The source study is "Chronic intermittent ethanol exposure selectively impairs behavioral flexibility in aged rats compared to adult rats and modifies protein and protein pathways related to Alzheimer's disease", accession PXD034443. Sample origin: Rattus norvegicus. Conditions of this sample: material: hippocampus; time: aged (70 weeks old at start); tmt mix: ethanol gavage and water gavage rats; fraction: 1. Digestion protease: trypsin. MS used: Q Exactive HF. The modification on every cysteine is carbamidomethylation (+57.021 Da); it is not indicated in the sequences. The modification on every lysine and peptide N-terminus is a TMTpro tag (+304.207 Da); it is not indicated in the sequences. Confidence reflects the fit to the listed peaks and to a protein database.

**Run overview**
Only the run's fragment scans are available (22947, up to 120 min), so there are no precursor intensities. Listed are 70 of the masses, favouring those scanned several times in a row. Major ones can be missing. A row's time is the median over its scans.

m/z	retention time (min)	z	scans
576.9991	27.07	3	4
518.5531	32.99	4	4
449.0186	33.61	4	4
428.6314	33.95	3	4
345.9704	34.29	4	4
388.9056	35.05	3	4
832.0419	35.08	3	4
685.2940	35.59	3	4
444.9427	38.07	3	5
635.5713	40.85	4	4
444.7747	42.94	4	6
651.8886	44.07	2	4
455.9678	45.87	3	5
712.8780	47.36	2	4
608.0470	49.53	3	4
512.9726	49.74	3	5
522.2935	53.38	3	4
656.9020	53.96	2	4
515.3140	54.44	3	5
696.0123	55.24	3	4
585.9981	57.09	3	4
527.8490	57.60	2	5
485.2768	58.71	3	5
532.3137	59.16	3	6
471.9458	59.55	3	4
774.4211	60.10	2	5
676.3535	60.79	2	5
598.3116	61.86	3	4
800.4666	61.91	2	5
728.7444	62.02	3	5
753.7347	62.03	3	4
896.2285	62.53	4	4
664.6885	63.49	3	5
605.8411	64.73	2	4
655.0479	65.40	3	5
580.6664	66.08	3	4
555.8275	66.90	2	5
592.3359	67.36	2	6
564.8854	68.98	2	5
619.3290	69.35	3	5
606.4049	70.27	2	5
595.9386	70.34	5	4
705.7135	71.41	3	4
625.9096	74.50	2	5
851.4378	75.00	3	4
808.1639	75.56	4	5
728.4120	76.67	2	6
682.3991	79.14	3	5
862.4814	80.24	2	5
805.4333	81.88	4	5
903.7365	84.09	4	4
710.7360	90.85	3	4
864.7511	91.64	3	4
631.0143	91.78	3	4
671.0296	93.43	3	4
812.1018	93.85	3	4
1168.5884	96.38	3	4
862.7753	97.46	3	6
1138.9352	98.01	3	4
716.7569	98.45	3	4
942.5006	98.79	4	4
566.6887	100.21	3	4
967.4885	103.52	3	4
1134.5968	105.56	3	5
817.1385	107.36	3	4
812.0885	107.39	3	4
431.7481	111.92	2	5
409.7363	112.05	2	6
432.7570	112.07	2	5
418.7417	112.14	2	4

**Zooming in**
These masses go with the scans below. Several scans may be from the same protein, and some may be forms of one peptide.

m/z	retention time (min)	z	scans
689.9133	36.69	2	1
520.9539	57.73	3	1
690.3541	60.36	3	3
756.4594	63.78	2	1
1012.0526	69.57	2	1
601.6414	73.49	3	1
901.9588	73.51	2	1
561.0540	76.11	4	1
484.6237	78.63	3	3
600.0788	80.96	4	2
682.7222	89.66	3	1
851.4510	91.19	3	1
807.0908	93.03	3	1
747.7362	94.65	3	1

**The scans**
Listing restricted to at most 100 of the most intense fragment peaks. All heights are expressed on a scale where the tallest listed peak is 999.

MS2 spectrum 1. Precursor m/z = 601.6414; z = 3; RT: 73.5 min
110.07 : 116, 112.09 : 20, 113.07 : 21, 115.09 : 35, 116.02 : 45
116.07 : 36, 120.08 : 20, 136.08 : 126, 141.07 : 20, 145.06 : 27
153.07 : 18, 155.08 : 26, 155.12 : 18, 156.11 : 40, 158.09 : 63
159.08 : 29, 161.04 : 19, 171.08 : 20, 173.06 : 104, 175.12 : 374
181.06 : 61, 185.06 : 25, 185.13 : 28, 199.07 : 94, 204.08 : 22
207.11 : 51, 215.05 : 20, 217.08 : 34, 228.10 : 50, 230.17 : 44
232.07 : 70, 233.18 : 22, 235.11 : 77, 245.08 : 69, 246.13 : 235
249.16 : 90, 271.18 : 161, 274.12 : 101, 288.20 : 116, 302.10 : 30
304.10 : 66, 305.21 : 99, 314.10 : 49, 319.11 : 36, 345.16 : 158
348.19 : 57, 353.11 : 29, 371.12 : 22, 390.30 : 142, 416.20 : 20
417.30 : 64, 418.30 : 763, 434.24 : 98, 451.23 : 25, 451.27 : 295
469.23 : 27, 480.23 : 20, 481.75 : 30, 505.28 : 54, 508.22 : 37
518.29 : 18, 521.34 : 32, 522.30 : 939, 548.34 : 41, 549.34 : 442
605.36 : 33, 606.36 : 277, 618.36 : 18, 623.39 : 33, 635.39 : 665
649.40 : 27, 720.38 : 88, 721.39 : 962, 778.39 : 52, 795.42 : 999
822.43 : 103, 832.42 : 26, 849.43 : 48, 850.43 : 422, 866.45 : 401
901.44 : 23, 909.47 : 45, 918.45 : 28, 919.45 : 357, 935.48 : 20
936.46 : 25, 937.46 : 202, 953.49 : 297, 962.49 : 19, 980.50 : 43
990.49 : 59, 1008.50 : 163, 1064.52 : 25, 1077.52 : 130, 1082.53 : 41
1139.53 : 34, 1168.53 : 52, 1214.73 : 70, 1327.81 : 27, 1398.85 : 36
Top hit: LMGDESACIAYIR
Confidence in the match: almost certain, 99%
From: Calcium/calmodulin-dependent protein kinase type II subunit alpha (Camk2a, P11275)
Fragment assignments:
175.12 → y1
288.20 → y2
451.27 → y3
522.30 → y4
635.39 → y5
795.42 → y6
866.45 → y7
953.49 → y8
1082.53 → y9
418.30 → b1
549.34 → b2
606.36 → b3
721.39 → b4
850.43 → b5
937.46 → b6
1008.50 → b7
1168.53 → b8
158.09 → y1-NH3
271.18 → y2-NH3
434.24 → y3-NH3
505.28 → y4-NH3
618.36 → y5-NH3
778.39 → y6-NH3
849.43 → y7-NH3
935.48 → y8-H2O
936.46 → y8-NH3
1064.52 → y9-H2O
832.42 → b5-H2O
919.45 → b6-H2O
990.49 → b7-H2O
390.30 → a1
521.34 → a2
822.43 → a5
909.47 → a6
980.50 → a7
141.07 → internal SA-H2O
145.06 → internal GD-CO
159.08 → internal SA
173.06 → internal GD
185.13 → internal IA
199.07 → internal ES-H2O
204.08 → internal AC-CO
207.11 → internal AY-CO
217.08 → internal ES
232.07 → internal AC
235.11 → internal AY
245.08 → internal DE
246.13 → internal CI-CO
274.12 → internal CI
302.10 → internal GDE
304.10 → internal MGD
319.11 → internal SAC
345.16 → internal ACI
348.19 → internal IAY
416.20 → internal ACIA
508.22 → internal CIAY
112.09 → Imm-R-NH3
136.08 → Imm-Y
305.21 → cleaved tag

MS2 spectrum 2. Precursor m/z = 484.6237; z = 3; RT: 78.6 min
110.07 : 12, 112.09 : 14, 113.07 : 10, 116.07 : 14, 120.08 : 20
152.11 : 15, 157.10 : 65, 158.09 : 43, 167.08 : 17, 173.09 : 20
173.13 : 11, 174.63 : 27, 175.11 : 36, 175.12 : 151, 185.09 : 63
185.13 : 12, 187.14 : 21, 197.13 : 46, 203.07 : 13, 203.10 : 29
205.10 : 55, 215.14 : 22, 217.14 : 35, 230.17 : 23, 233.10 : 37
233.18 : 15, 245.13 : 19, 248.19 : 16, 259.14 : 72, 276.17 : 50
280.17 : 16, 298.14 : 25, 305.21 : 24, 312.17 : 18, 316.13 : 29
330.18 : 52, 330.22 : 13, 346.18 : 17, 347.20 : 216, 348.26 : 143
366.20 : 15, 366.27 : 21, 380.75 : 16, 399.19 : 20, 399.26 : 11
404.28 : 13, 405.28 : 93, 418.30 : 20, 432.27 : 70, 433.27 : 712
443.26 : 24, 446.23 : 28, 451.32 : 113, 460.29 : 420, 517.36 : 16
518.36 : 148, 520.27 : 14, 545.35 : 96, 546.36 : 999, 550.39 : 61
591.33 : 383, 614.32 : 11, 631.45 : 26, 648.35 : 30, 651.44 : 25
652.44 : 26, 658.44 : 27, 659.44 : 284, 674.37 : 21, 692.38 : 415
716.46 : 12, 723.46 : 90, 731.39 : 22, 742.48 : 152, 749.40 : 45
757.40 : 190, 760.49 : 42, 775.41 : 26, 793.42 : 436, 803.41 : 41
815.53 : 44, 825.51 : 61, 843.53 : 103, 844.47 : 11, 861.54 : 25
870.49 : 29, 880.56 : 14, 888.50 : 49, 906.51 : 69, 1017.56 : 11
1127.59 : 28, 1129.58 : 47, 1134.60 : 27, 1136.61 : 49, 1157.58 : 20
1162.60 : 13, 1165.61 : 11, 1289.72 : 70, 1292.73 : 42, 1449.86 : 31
Top hit: GAILTTMLATR
Confidence in the match: almost certain, 99%
From: Calcium/calmodulin-dependent protein kinase type II subunit alpha (Camk2a, P11275) (or a close relative)
Fragment assignments:
175.12 → y1
276.17 → y2
347.20 → y3
460.29 → y4
591.33 → y5
692.38 → y6
793.42 → y7
906.51 → y8
433.27 → b2
546.36 → b3
659.44 → b4
760.49 → b5
861.54 → b6
158.09 → y1-NH3
259.14 → y2-NH3
330.18 → y3-NH3
443.26 → y4-NH3
674.37 → y6-H2O
775.41 → y7-H2O
888.50 → y8-H2O
742.48 → b5-H2O
843.53 → b6-H2O
405.28 → a2
518.36 → a3
631.45 → a4
173.09 → internal AT
175.11 → internal TT-CO
185.09 → internal TT-H2O
185.13 → internal AI
187.14 → internal LT-CO
197.13 → internal LT-H2O
203.10 → internal TT
205.10 → internal TM-CO
215.14 → internal LT
217.14 → internal ML-CO
233.10 → internal TM
245.13 → internal ML
346.18 → internal TML
399.26 → internal AILT
112.09 → Imm-R-NH3
305.21 → cleaved tag

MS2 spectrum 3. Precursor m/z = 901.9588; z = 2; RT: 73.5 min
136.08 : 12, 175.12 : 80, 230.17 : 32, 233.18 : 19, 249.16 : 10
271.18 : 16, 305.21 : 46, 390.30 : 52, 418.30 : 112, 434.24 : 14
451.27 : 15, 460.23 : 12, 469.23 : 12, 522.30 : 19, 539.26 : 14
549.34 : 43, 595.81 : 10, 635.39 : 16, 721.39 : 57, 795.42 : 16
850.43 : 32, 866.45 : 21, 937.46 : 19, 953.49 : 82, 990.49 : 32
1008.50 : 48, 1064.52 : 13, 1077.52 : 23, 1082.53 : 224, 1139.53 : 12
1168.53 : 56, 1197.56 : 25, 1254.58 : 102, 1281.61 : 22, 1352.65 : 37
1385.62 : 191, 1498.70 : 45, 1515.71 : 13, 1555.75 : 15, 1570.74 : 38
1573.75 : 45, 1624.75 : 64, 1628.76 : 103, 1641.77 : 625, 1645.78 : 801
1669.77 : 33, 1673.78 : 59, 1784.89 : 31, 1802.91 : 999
Same neutral mass as scan 1, in a different charge state and at about the same time. Shared peaks include scan 1's y1, y3, y4, y5, y6, y7, y8 and y9.
Top hit: LMGDESACIAYIR
Confidence in the match: almost certain, 99%
From: Calcium/calmodulin-dependent protein kinase type II subunit alpha (Camk2a, P11275)
Fragment assignments:
175.12 → y1
451.27 → y3
522.30 → y4
635.39 → y5
795.42 → y6
866.45 → y7
953.49 → y8
1082.53 → y9
1197.56 → y10
1254.58 → y11
1385.62 → y12
418.30 → b1
549.34 → b2
721.39 → b4
850.43 → b5
937.46 → b6
1008.50 → b7
1168.53 → b8
1281.61 → b9
1352.65 → b10
1515.71 → b11
271.18 → y2-NH3
434.24 → y3-NH3
1064.52 → y9-H2O
990.49 → b7-H2O
390.30 → a1
1802.91 → precursor
136.08 → Imm-Y
305.21 → cleaved tag

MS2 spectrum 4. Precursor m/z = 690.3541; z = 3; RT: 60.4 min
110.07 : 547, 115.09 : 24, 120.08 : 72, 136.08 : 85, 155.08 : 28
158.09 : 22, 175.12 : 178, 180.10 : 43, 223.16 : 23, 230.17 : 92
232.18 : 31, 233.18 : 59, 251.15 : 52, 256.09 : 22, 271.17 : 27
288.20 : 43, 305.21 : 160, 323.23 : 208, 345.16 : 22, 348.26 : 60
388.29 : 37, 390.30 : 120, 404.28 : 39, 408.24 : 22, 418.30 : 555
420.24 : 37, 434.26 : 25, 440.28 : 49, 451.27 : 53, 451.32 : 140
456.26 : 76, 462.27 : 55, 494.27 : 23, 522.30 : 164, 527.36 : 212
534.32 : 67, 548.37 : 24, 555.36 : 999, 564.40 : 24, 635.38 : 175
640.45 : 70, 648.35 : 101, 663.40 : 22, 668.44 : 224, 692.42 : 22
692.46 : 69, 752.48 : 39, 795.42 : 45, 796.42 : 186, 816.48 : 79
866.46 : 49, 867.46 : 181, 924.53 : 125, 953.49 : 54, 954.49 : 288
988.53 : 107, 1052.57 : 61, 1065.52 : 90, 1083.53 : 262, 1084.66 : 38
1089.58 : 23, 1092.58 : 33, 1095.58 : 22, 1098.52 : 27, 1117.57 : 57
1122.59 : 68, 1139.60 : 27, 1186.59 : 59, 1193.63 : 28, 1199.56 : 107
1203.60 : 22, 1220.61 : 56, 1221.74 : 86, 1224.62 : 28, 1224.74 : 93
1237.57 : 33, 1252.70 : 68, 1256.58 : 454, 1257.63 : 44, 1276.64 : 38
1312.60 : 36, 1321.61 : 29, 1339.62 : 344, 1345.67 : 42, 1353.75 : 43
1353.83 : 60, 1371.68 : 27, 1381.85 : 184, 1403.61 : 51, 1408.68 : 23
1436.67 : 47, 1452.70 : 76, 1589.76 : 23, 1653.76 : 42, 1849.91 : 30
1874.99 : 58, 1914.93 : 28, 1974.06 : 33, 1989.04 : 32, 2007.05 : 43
Relative to scan 3, this peptide measures about 266.14 Da heavier. Recurring here: that scan's b1, y1, y3, y4, y5, y6, y7 and y8. Moved by the same mass: that scan's b6 to 1203.60 (b8 here).
Top hit: IHLM[Oxidation]GDESACIAYIR
Confidence in the match: almost certain, 99%
From: Calcium/calmodulin-dependent protein kinase type II subunit alpha (Camk2a, P11275)
Fragment assignments:
175.12 → y1
288.20 → y2
451.27 → y3
522.30 → y4
635.38 → y5
795.42 → y6
866.46 → y7
953.49 → y8
418.30 → b1
555.36 → b2
668.44 → b3
408.24 → b4++
494.27 → b6++
1203.60 → b8
158.09 → y1-NH3
271.17 → y2-NH3
1052.57 → b7-CH4SO
1139.60 → b8-CH4SO
390.30 → a1
527.36 → a2
640.45 → a3
223.16 → internal HL-CO
251.15 → internal HL
345.16 → internal ACI
110.07 → Imm-H
136.08 → Imm-Y
305.21 → cleaved tag

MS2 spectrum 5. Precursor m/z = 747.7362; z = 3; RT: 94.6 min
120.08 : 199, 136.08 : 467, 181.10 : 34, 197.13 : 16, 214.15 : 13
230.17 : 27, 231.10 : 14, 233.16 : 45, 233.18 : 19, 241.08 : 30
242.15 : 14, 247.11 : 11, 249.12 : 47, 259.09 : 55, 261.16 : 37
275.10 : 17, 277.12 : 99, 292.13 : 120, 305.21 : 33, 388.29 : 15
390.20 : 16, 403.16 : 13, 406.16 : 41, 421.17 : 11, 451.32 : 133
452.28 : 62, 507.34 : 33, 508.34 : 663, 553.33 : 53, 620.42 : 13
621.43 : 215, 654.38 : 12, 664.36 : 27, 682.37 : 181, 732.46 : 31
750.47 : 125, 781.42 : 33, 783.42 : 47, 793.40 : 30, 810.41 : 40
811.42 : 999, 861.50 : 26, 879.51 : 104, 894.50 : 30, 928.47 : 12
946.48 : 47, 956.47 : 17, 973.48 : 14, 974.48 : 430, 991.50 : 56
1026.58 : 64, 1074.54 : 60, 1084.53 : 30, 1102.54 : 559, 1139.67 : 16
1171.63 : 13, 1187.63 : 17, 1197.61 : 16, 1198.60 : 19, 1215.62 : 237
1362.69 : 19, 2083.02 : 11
Top hit: FTEEYQLFEELGK
Confidence in the match: almost certain, 99%
From: Calcium/calmodulin-dependent protein kinase type II subunit alpha (Camk2a, P11275)
Fragment assignments:
451.32 → y1
508.34 → y2
621.43 → y3
750.47 → y4
879.51 → y5
1026.58 → y6
1139.67 → y7
452.28 → b1
553.33 → b2
682.37 → b3
811.42 → b4
974.48 → b5
1102.54 → b6
1215.62 → b7
1362.69 → b8
732.46 → y4-H2O
861.50 → y5-H2O
664.36 → b3-H2O
793.40 → b4-H2O
956.47 → b5-H2O
1084.53 → b6-H2O
1197.61 → b7-H2O
1198.60 → b7-NH3
654.38 → a3
783.42 → a4
946.48 → a5
1074.54 → a6
1187.63 → a7
214.15 → internal QL-CO
231.10 → internal TE
233.16 → internal LF-CO
241.08 → internal EE-H2O
242.15 → internal QL
249.12 → internal FE-CO
259.09 → internal EE
261.16 → internal LF
277.12 → internal FE
292.13 → internal YQ
390.20 → internal LFE
403.16 → internal EYQ-H2O
406.16 → internal FEE
421.17 → internal EYQ
120.08 → Imm-F
136.08 → Imm-Y
305.21 → cleaved tag

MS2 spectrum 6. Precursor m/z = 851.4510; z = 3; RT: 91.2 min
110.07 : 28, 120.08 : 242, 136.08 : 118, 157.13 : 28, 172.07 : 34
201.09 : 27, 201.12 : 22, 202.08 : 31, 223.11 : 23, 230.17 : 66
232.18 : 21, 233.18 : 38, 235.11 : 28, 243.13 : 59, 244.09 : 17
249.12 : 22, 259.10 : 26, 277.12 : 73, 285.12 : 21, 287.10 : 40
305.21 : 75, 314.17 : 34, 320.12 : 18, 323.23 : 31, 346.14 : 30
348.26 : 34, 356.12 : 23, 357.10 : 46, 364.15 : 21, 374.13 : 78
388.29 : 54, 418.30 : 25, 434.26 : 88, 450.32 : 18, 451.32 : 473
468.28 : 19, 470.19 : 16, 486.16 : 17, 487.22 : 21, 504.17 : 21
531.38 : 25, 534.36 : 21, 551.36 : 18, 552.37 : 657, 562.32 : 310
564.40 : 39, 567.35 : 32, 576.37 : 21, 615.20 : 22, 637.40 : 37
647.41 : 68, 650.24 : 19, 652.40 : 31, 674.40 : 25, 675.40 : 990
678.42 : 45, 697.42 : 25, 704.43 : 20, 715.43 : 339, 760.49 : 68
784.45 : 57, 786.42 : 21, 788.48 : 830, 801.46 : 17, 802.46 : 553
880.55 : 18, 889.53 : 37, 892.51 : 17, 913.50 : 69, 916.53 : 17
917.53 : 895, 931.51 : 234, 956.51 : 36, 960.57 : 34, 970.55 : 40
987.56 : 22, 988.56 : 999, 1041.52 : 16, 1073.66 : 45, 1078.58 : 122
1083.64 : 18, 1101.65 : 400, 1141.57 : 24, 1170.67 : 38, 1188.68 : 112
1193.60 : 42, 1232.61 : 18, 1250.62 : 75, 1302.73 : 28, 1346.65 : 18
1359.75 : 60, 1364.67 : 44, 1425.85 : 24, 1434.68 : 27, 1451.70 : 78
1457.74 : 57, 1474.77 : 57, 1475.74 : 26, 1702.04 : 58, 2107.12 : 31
Top hit: EQLIEAISNGDFESYTK
Confidence in the match: almost certain, 99%
From: Calcium/calmodulin-dependent protein kinase type II subunit alpha (Camk2a, P11275)
Fragment assignments:
451.32 → y1
552.37 → y2
715.43 → y3
802.46 → y4
931.51 → y5
1078.58 → y6
1193.60 → y7
1250.62 → y8
1364.67 → y9
1451.70 → y10
434.26 → b1
562.32 → b2
675.40 → b3
788.48 → b4
917.53 → b5
988.56 → b6
1101.65 → b7
1188.68 → b8
1302.73 → b9
1359.75 → b10
1474.77 → b11
534.36 → y2-H2O
697.42 → y3-H2O
784.45 → y4-H2O
913.50 → y5-H2O
1232.61 → y8-H2O
1346.65 → y9-H2O
1434.68 → y10-NH3
970.55 → b6-H2O
1083.64 → b7-H2O
1170.67 → b8-H2O
1457.74 → b11-NH3
647.41 → a3
760.49 → a4
889.53 → a5
960.57 → a6
1073.66 → a7
172.07 → internal NG
201.09 → internal EA
201.12 → internal IS
202.08 → internal SN
243.13 → internal IE
249.12 → internal FE-CO
259.10 → internal SNG
277.12 → internal FE
287.10 → internal NGD
314.17 → internal IEA
320.12 → internal GDF
346.14 → internal FES-H2O
364.15 → internal FES
374.13 → internal SNGD
120.08 → Imm-F
136.08 → Imm-Y
305.21 → cleaved tag

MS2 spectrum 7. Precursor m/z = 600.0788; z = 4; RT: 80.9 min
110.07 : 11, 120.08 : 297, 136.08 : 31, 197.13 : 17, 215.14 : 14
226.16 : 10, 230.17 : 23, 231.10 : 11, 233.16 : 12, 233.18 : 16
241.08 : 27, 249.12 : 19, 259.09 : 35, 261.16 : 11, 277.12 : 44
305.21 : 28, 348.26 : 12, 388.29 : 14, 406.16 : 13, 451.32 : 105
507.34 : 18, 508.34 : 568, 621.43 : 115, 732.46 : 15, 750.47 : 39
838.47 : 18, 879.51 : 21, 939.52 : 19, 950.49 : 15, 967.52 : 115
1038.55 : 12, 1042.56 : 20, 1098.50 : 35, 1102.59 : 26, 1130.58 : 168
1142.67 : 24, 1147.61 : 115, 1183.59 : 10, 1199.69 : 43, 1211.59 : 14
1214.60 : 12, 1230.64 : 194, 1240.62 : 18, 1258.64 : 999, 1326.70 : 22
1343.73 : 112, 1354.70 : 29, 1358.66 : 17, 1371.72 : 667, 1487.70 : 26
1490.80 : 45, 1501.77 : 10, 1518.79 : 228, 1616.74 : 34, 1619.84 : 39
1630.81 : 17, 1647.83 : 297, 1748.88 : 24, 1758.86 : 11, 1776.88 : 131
Compared with scan 5, the neutral mass is about 156.10 Da heavier. Shared peaks include that scan's y1, y2, y3, y4 and y5. Moved by the same mass: scan 5's b3 to 838.47 (b4 here), b4 to 967.52 (b5 here), b5 to 1130.58 (b6 here), b6 to 1258.64 (b7 here), b7 to 1371.72 (b8 here).
Top hit: RFTEEYQLFEELGK
Confidence in the match: almost certain, 99%
From: Calcium/calmodulin-dependent protein kinase type II subunit alpha (Camk2a, P11275)
Fragment assignments:
451.32 → y1
226.16 → y1++
508.34 → y2
621.43 → y3
750.47 → y4
879.51 → y5
838.47 → b4
967.52 → b5
1130.58 → b6
1258.64 → b7
1371.72 → b8
1518.79 → b9
1647.83 → b10
1776.88 → b11
732.46 → y4-H2O
950.49 → b5-NH3
1240.62 → b7-H2O
1354.70 → b8-NH3
1501.77 → b9-NH3
1630.81 → b10-NH3
1758.86 → b11-H2O
939.52 → a5
1102.59 → a6
1230.64 → a7
1343.73 → a8
1490.80 → a9
1619.84 → a10
1748.88 → a11
231.10 → internal TE
233.16 → internal LF-CO
241.08 → internal EE-H2O
249.12 → internal FT
259.09 → internal EE
261.16 → internal LF
277.12 → internal FE
406.16 → internal FEE
120.08 → Imm-F
136.08 → Imm-Y
305.21 → cleaved tag

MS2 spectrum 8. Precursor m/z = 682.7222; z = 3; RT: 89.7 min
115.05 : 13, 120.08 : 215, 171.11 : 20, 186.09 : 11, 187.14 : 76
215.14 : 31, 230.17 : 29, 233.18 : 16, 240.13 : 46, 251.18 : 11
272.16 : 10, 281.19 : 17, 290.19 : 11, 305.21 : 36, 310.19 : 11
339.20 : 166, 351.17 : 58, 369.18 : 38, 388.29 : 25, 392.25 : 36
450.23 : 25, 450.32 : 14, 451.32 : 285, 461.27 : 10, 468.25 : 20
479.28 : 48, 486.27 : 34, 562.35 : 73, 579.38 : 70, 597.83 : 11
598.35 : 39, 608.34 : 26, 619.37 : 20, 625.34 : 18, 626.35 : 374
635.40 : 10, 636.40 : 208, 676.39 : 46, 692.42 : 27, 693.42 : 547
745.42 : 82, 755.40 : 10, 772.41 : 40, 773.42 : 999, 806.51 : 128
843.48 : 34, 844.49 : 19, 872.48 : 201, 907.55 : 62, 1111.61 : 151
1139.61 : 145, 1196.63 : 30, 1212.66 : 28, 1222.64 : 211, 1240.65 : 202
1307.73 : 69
Top hit: SSFFVN[Ammonia-loss]GLTLGGQK
Confidence in the match: more likely than not, 70%
Also possible: something else, less likely, 30%
From: Profilin-1 (Pfn1, P62963), if the peptide is right
Fragment assignments:
451.32 → y1
579.38 → y2
290.19 → y2++
636.40 → y3
693.42 → y4
806.51 → y5
907.55 → y6
392.25 → b1
479.28 → b2
626.35 → b3
773.42 → b4
872.48 → b5
1139.61 → b8
1240.65 → b9
562.35 → y2-NH3
619.37 → y3-NH3
310.19 → y3-NH3++
676.39 → y4-NH3
461.27 → b2-H2O
608.34 → b3-H2O
755.40 → b4-H2O
1222.64 → b9-H2O
598.35 → a3
745.42 → a4
844.49 → a5
1111.61 → a8
1212.66 → a9
115.05 → internal GG
171.11 → internal GL
186.09 → internal GQ
187.14 → internal LT-CO
215.14 → internal LT
272.16 → internal GLT
369.18 → internal N[Ammonia-loss]GLT
120.08 → Imm-F
305.21 → cleaved tag

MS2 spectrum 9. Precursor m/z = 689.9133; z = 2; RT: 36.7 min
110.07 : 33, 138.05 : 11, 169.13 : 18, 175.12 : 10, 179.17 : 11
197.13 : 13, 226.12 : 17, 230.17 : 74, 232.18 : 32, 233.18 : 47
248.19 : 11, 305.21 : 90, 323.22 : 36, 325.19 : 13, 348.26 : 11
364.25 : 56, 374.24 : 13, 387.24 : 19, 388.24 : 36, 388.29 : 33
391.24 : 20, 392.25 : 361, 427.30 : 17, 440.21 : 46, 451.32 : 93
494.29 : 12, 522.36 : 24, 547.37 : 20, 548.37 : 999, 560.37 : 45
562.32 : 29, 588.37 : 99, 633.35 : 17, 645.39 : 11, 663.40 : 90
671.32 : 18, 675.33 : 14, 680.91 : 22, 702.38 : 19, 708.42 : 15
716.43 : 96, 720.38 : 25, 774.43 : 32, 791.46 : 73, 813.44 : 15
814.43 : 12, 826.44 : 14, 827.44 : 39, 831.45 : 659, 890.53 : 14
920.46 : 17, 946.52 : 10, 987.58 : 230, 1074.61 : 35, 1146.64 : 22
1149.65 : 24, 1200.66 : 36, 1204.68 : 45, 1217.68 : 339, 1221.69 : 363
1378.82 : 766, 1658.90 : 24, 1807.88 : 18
Top hit: GVSPADPK
Confidence in the match: about even, 45%
Also possible: something else, about even, 55%
From: LRRG00136 (rCG_65931, F7FEH3), if the peptide is right
Fragment assignments:
451.32 → y1
548.37 → y2
663.40 → y3
645.39 → b4
716.43 → b5
831.45 → b6
813.44 → b6-H2O
680.91 → precursor-H2O++
1378.82 → precursor
305.21 → cleaved tag

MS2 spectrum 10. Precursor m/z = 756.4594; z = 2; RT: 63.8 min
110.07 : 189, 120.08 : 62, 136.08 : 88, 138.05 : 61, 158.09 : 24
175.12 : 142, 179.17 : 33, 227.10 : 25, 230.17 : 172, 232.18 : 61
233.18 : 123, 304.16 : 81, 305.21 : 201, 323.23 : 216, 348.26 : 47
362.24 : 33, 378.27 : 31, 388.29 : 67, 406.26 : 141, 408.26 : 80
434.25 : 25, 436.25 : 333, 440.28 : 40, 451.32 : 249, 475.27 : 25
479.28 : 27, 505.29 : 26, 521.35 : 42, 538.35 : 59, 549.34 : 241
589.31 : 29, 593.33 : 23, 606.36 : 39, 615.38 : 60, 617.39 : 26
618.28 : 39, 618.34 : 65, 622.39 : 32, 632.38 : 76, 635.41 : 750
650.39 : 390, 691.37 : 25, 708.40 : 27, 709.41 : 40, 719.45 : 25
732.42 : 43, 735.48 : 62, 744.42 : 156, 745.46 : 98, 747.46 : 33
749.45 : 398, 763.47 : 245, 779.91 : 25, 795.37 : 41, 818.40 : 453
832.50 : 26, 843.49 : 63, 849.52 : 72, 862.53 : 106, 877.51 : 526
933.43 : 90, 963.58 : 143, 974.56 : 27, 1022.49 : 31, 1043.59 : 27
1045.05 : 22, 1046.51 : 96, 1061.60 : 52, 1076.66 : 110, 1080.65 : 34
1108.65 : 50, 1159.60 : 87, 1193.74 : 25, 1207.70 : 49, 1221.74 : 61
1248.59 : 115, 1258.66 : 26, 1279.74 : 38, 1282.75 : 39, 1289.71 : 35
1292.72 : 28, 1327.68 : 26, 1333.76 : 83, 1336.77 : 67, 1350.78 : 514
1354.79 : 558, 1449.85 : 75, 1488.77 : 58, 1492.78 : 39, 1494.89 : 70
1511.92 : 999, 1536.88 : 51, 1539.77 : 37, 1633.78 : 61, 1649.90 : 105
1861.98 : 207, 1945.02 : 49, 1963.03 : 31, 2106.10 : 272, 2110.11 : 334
Top hit: MLTINPSK
Confidence in the match: almost certain, 99%
From: Calcium/calmodulin-dependent protein kinase type II subunit alpha (Camk2a, P11275)
Fragment assignments:
451.32 → y1
538.35 → y2
635.41 → y3
749.45 → y4
862.53 → y5
963.58 → y6
1076.66 → y7
436.25 → b1
549.34 → b2
650.39 → b3
763.47 → b4
877.51 → b5
974.56 → b6
1061.60 → b7
617.39 → y3-H2O
732.42 → y4-NH3
632.38 → b3-H2O
745.46 → b4-H2O
1043.59 → b7-H2O
408.26 → a1
521.35 → a2
622.39 → a3
735.48 → a4
849.52 → a5
747.46 → precursor-H2O++
1511.92 → precursor
305.21 → cleaved tag

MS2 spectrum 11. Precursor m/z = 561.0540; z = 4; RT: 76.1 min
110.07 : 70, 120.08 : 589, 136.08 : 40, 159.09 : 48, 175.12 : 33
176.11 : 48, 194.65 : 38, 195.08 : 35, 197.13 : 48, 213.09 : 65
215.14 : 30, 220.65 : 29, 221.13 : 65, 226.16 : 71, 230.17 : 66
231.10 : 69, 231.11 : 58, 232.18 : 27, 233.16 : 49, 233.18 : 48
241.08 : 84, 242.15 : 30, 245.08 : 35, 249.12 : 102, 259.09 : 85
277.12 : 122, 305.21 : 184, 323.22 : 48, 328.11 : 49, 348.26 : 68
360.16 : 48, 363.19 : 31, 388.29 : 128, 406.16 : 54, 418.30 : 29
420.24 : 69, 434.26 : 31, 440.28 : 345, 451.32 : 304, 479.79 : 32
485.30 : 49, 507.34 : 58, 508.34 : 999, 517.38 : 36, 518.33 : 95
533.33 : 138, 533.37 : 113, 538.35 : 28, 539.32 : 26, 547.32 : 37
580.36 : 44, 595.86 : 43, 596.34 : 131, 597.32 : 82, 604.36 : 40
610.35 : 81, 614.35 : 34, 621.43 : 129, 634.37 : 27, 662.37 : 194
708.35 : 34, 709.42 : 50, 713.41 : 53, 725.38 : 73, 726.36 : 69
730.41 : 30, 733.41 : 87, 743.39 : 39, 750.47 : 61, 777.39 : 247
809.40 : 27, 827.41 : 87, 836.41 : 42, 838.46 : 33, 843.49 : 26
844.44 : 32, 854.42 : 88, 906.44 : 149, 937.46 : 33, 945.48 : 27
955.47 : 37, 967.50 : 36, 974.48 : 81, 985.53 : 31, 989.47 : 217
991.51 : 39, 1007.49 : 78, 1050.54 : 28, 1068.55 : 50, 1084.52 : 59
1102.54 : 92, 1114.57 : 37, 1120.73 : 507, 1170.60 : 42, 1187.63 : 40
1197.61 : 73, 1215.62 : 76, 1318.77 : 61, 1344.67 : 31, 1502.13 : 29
The same neutral mass as scan 5, in a different charge state, but 19 min earlier. Shared peaks include that scan's b5, b6, b7, y1, y2, y3 and y4.
Top hit: FTEEYQLFEELGK
Confidence in the match: almost certain, 99%
From: Calcium/calmodulin-dependent protein kinase type II subunit alpha (Camk2a, P11275)
Fragment assignments:
451.32 → y1
226.16 → y1++
508.34 → y2
621.43 → y3
750.47 → y4
974.48 → b5
1102.54 → b6
1215.62 → b7
1084.52 → b6-H2O
1197.61 → b7-H2O
1344.67 → b8-H2O
1187.63 → a7
406.16 → internal FEE
120.08 → Imm-F
136.08 → Imm-Y
305.21 → cleaved tag

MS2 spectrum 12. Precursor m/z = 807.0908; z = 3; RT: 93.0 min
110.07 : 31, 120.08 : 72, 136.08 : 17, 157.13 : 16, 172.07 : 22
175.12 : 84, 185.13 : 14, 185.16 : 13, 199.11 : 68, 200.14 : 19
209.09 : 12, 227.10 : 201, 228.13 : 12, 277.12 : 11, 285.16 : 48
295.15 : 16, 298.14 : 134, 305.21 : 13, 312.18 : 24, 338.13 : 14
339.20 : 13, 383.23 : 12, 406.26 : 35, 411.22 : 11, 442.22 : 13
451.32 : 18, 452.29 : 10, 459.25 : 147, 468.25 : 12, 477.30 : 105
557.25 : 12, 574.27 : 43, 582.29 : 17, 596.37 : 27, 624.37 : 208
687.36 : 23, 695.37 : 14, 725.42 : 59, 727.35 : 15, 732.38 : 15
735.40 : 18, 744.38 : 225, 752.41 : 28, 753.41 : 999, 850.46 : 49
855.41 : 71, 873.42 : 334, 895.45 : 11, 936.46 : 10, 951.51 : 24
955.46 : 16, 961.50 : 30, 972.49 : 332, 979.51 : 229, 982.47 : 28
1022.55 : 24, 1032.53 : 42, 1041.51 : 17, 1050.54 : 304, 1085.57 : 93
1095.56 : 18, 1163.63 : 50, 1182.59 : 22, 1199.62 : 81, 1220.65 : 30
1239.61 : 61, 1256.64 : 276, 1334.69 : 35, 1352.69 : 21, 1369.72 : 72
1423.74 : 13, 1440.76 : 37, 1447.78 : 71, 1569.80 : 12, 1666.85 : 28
Top hit: TAFEPEALGNLVEGLDFHR
Confidence in the match: almost certain, 99%
From: Calcium/calmodulin-dependent protein kinase type II subunit alpha (Camk2a, P11275)
Fragment assignments:
175.12 → y1
312.18 → y2
459.25 → y3
574.27 → y4
687.36 → y5
744.38 → y6
873.42 → y7
972.49 → y8
1085.57 → y9
1199.62 → y10
1256.64 → y11
1369.72 → y12
1440.76 → y13
1569.80 → y14
1666.85 → y15
406.26 → b1
477.30 → b2
624.37 → b3
753.41 → b4
850.46 → b5
979.51 → b6
1050.54 → b7
1163.63 → b8
1220.65 → b9
1334.69 → b10
1447.78 → b11
295.15 → y2-NH3
442.22 → y3-NH3
557.25 → y4-NH3
727.35 → y6-NH3
855.41 → y7-H2O
955.46 → y8-NH3
1182.59 → y10-NH3
1239.61 → y11-NH3
1352.69 → y12-NH3
1423.74 → y13-NH3
735.40 → b4-H2O
961.50 → b6-H2O
1032.53 → b7-H2O
596.37 → a3
725.42 → a4
951.51 → a6
1022.55 → a7
157.13 → internal AL-CO
172.07 → internal GN
185.13 → internal AL
199.11 → internal EP-CO
200.14 → internal NL-CO
209.09 → internal EP-H2O
227.10 → internal EP
228.13 → internal NL
277.12 → internal FE
285.16 → internal LGN
298.14 → internal PEA
411.22 → internal PEAL
468.25 → internal PEALG
582.29 → internal PEALGN
110.07 → Imm-H
120.08 → Imm-F
305.21 → cleaved tag

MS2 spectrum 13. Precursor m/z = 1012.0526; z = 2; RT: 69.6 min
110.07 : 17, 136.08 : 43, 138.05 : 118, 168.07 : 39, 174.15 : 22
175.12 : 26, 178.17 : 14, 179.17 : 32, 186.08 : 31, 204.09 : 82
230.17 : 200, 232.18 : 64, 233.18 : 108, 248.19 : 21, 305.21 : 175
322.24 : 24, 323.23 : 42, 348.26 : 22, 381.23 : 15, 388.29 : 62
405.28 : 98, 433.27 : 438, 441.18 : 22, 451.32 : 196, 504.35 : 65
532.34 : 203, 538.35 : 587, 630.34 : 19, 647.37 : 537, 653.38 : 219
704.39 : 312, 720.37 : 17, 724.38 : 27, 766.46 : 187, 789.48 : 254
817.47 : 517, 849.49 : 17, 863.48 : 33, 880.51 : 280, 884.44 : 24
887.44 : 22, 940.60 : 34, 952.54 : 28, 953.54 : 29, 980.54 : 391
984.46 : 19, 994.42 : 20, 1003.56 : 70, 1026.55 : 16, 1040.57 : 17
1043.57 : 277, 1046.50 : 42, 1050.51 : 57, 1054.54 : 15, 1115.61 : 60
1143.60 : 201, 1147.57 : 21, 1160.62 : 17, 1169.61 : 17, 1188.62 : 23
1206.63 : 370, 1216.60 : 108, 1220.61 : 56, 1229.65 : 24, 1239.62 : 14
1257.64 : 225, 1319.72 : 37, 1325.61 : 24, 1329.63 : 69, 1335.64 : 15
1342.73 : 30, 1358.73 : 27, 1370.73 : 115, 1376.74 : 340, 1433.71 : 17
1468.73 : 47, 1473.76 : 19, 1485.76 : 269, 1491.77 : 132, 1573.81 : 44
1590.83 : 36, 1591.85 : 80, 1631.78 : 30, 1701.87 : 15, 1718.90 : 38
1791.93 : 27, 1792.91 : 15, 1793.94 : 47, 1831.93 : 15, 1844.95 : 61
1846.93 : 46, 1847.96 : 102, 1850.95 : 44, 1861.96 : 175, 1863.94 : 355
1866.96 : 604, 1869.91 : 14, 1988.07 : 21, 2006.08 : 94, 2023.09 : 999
Top hit: QVDGIYYNLDSK
Confidence in the match: almost certain, 99%
From: Aspartate dehydrogenase domain-containing protein (rCG_54248, A6JAP0)
Fragment assignments:
451.32 → y1
538.35 → y2
653.38 → y3
766.46 → y4
880.51 → y5
1043.57 → y6
1206.63 → y7
1319.72 → y8
1376.74 → y9
1491.77 → y10
1590.83 → y11
433.27 → b1
532.34 → b2
647.37 → b3
704.39 → b4
817.47 → b5
980.54 → b6
1143.60 → b7
1257.64 → b8
1370.73 → b9
1485.76 → b10
863.48 → y5-NH3
1026.55 → y6-NH3
1188.62 → y7-H2O
1358.73 → y9-H2O
1473.76 → y10-H2O
1573.81 → y11-NH3
630.34 → b3-NH3
1239.62 → b8-H2O
1468.73 → b10-NH3
405.28 → a1
504.35 → a2
789.48 → a5
952.54 → a6
1115.61 → a7
1229.65 → a8
1342.73 → a9
2023.09 → precursor
441.18 → internal YYN
136.08 → Imm-Y
305.21 → cleaved tag
953.54 → a6 M+1

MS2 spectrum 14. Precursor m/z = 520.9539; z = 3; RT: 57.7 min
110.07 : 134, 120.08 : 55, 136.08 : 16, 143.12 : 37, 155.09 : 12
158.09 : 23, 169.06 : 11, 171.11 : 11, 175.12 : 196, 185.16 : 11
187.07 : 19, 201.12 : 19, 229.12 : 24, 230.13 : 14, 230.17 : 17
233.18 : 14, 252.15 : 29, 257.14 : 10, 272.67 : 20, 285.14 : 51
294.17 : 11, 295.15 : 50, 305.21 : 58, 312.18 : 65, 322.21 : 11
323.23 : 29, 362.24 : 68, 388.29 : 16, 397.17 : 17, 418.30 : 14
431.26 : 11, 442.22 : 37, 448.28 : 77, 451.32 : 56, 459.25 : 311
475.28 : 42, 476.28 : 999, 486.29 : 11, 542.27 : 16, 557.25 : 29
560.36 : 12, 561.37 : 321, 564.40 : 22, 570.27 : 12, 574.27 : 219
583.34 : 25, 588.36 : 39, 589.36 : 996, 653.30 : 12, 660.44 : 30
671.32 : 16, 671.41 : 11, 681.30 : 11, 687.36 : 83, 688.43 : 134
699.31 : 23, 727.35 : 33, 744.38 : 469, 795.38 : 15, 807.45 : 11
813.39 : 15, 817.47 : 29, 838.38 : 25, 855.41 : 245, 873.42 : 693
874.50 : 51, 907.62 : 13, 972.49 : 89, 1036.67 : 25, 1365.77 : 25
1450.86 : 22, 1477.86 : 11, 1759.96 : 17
Compared with scan 12, the neutral mass is about 858.41 Da lighter. Recurring here: scan 12's y1, y2, y3, y4, y5, y6, y7 and y8. Shifted by that mass: that scan's b9 to 362.24 (b1 here), b10 to 476.28 (b2 here), b11 to 589.36 (b3 here).
Top hit: GNLVEGLDFHR
Confidence in the match: almost certain, 99%
From: Calcium/calmodulin-dependent protein kinase type II subunit alpha (Camk2a, P11275)
Fragment assignments:
175.12 → y1
312.18 → y2
459.25 → y3
230.13 → y3++
574.27 → y4
687.36 → y5
744.38 → y6
873.42 → y7
972.49 → y8
362.24 → b1
476.28 → b2
589.36 → b3
688.43 → b4
817.47 → b5
874.50 → b6
158.09 → y1-NH3
294.17 → y2-H2O
295.15 → y2-NH3
442.22 → y3-NH3
557.25 → y4-NH3
727.35 → y6-NH3
855.41 → y7-H2O
671.41 → b4-NH3
448.28 → a2
561.37 → a3
660.44 → a4
143.12 → internal GL-CO
169.06 → internal EG-H2O
171.11 → internal GL
187.07 → internal EG
201.12 → internal VE-CO
229.12 → internal VE
257.14 → internal FH-CO
285.14 → internal FH
110.07 → Imm-H
120.08 → Imm-F
305.21 → cleaved tag

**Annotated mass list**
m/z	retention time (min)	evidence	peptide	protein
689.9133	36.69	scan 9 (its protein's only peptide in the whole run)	GVSPADPK (only a guess)	LRRG00136 (F7FEH3), if the peptide is right (rests on one peptide)
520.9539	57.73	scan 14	GNLVEGLDFHR	Camk2a
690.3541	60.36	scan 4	IHLM[Oxidation]GDESACIAYIR	Camk2a
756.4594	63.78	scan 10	MLTINPSK	Camk2a
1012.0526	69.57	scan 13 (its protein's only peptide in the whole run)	QVDGIYYNLDSK	Aspartate dehydrogenase domain-containing protein (A6JAP0) (rests on one peptide)
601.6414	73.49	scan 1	LMGDESACIAYIR	Camk2a
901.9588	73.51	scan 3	LMGDESACIAYIR	Camk2a
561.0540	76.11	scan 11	FTEEYQLFEELGK	Camk2a
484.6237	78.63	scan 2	GAILTTMLATR	Camk2a (or a close relative)
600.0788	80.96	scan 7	RFTEEYQLFEELGK	Camk2a
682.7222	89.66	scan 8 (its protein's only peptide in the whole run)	SSFFVN[Ammonia-loss]GLTLGGQK (uncertain)	Pfn1, if the peptide is right (rests on one peptide)
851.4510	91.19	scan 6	EQLIEAISNGDFESYTK	Camk2a
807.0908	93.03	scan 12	TAFEPEALGNLVEGLDFHR	Camk2a
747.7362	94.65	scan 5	FTEEYQLFEELGK	Camk2a

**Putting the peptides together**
- Scans 1, 2, 3, 4, 5, 6, 7, 10, 11, 12 and 14: 9 peptides of Calcium/calmodulin-dependent protein kinase type II subunit alpha (Camk2a, P11275). These scans cover residues 8-21, 251-258, 301-311, 355-371, 378-396 and 419-433 of its 478 residues. 1 of the peptides could also come from a close relative.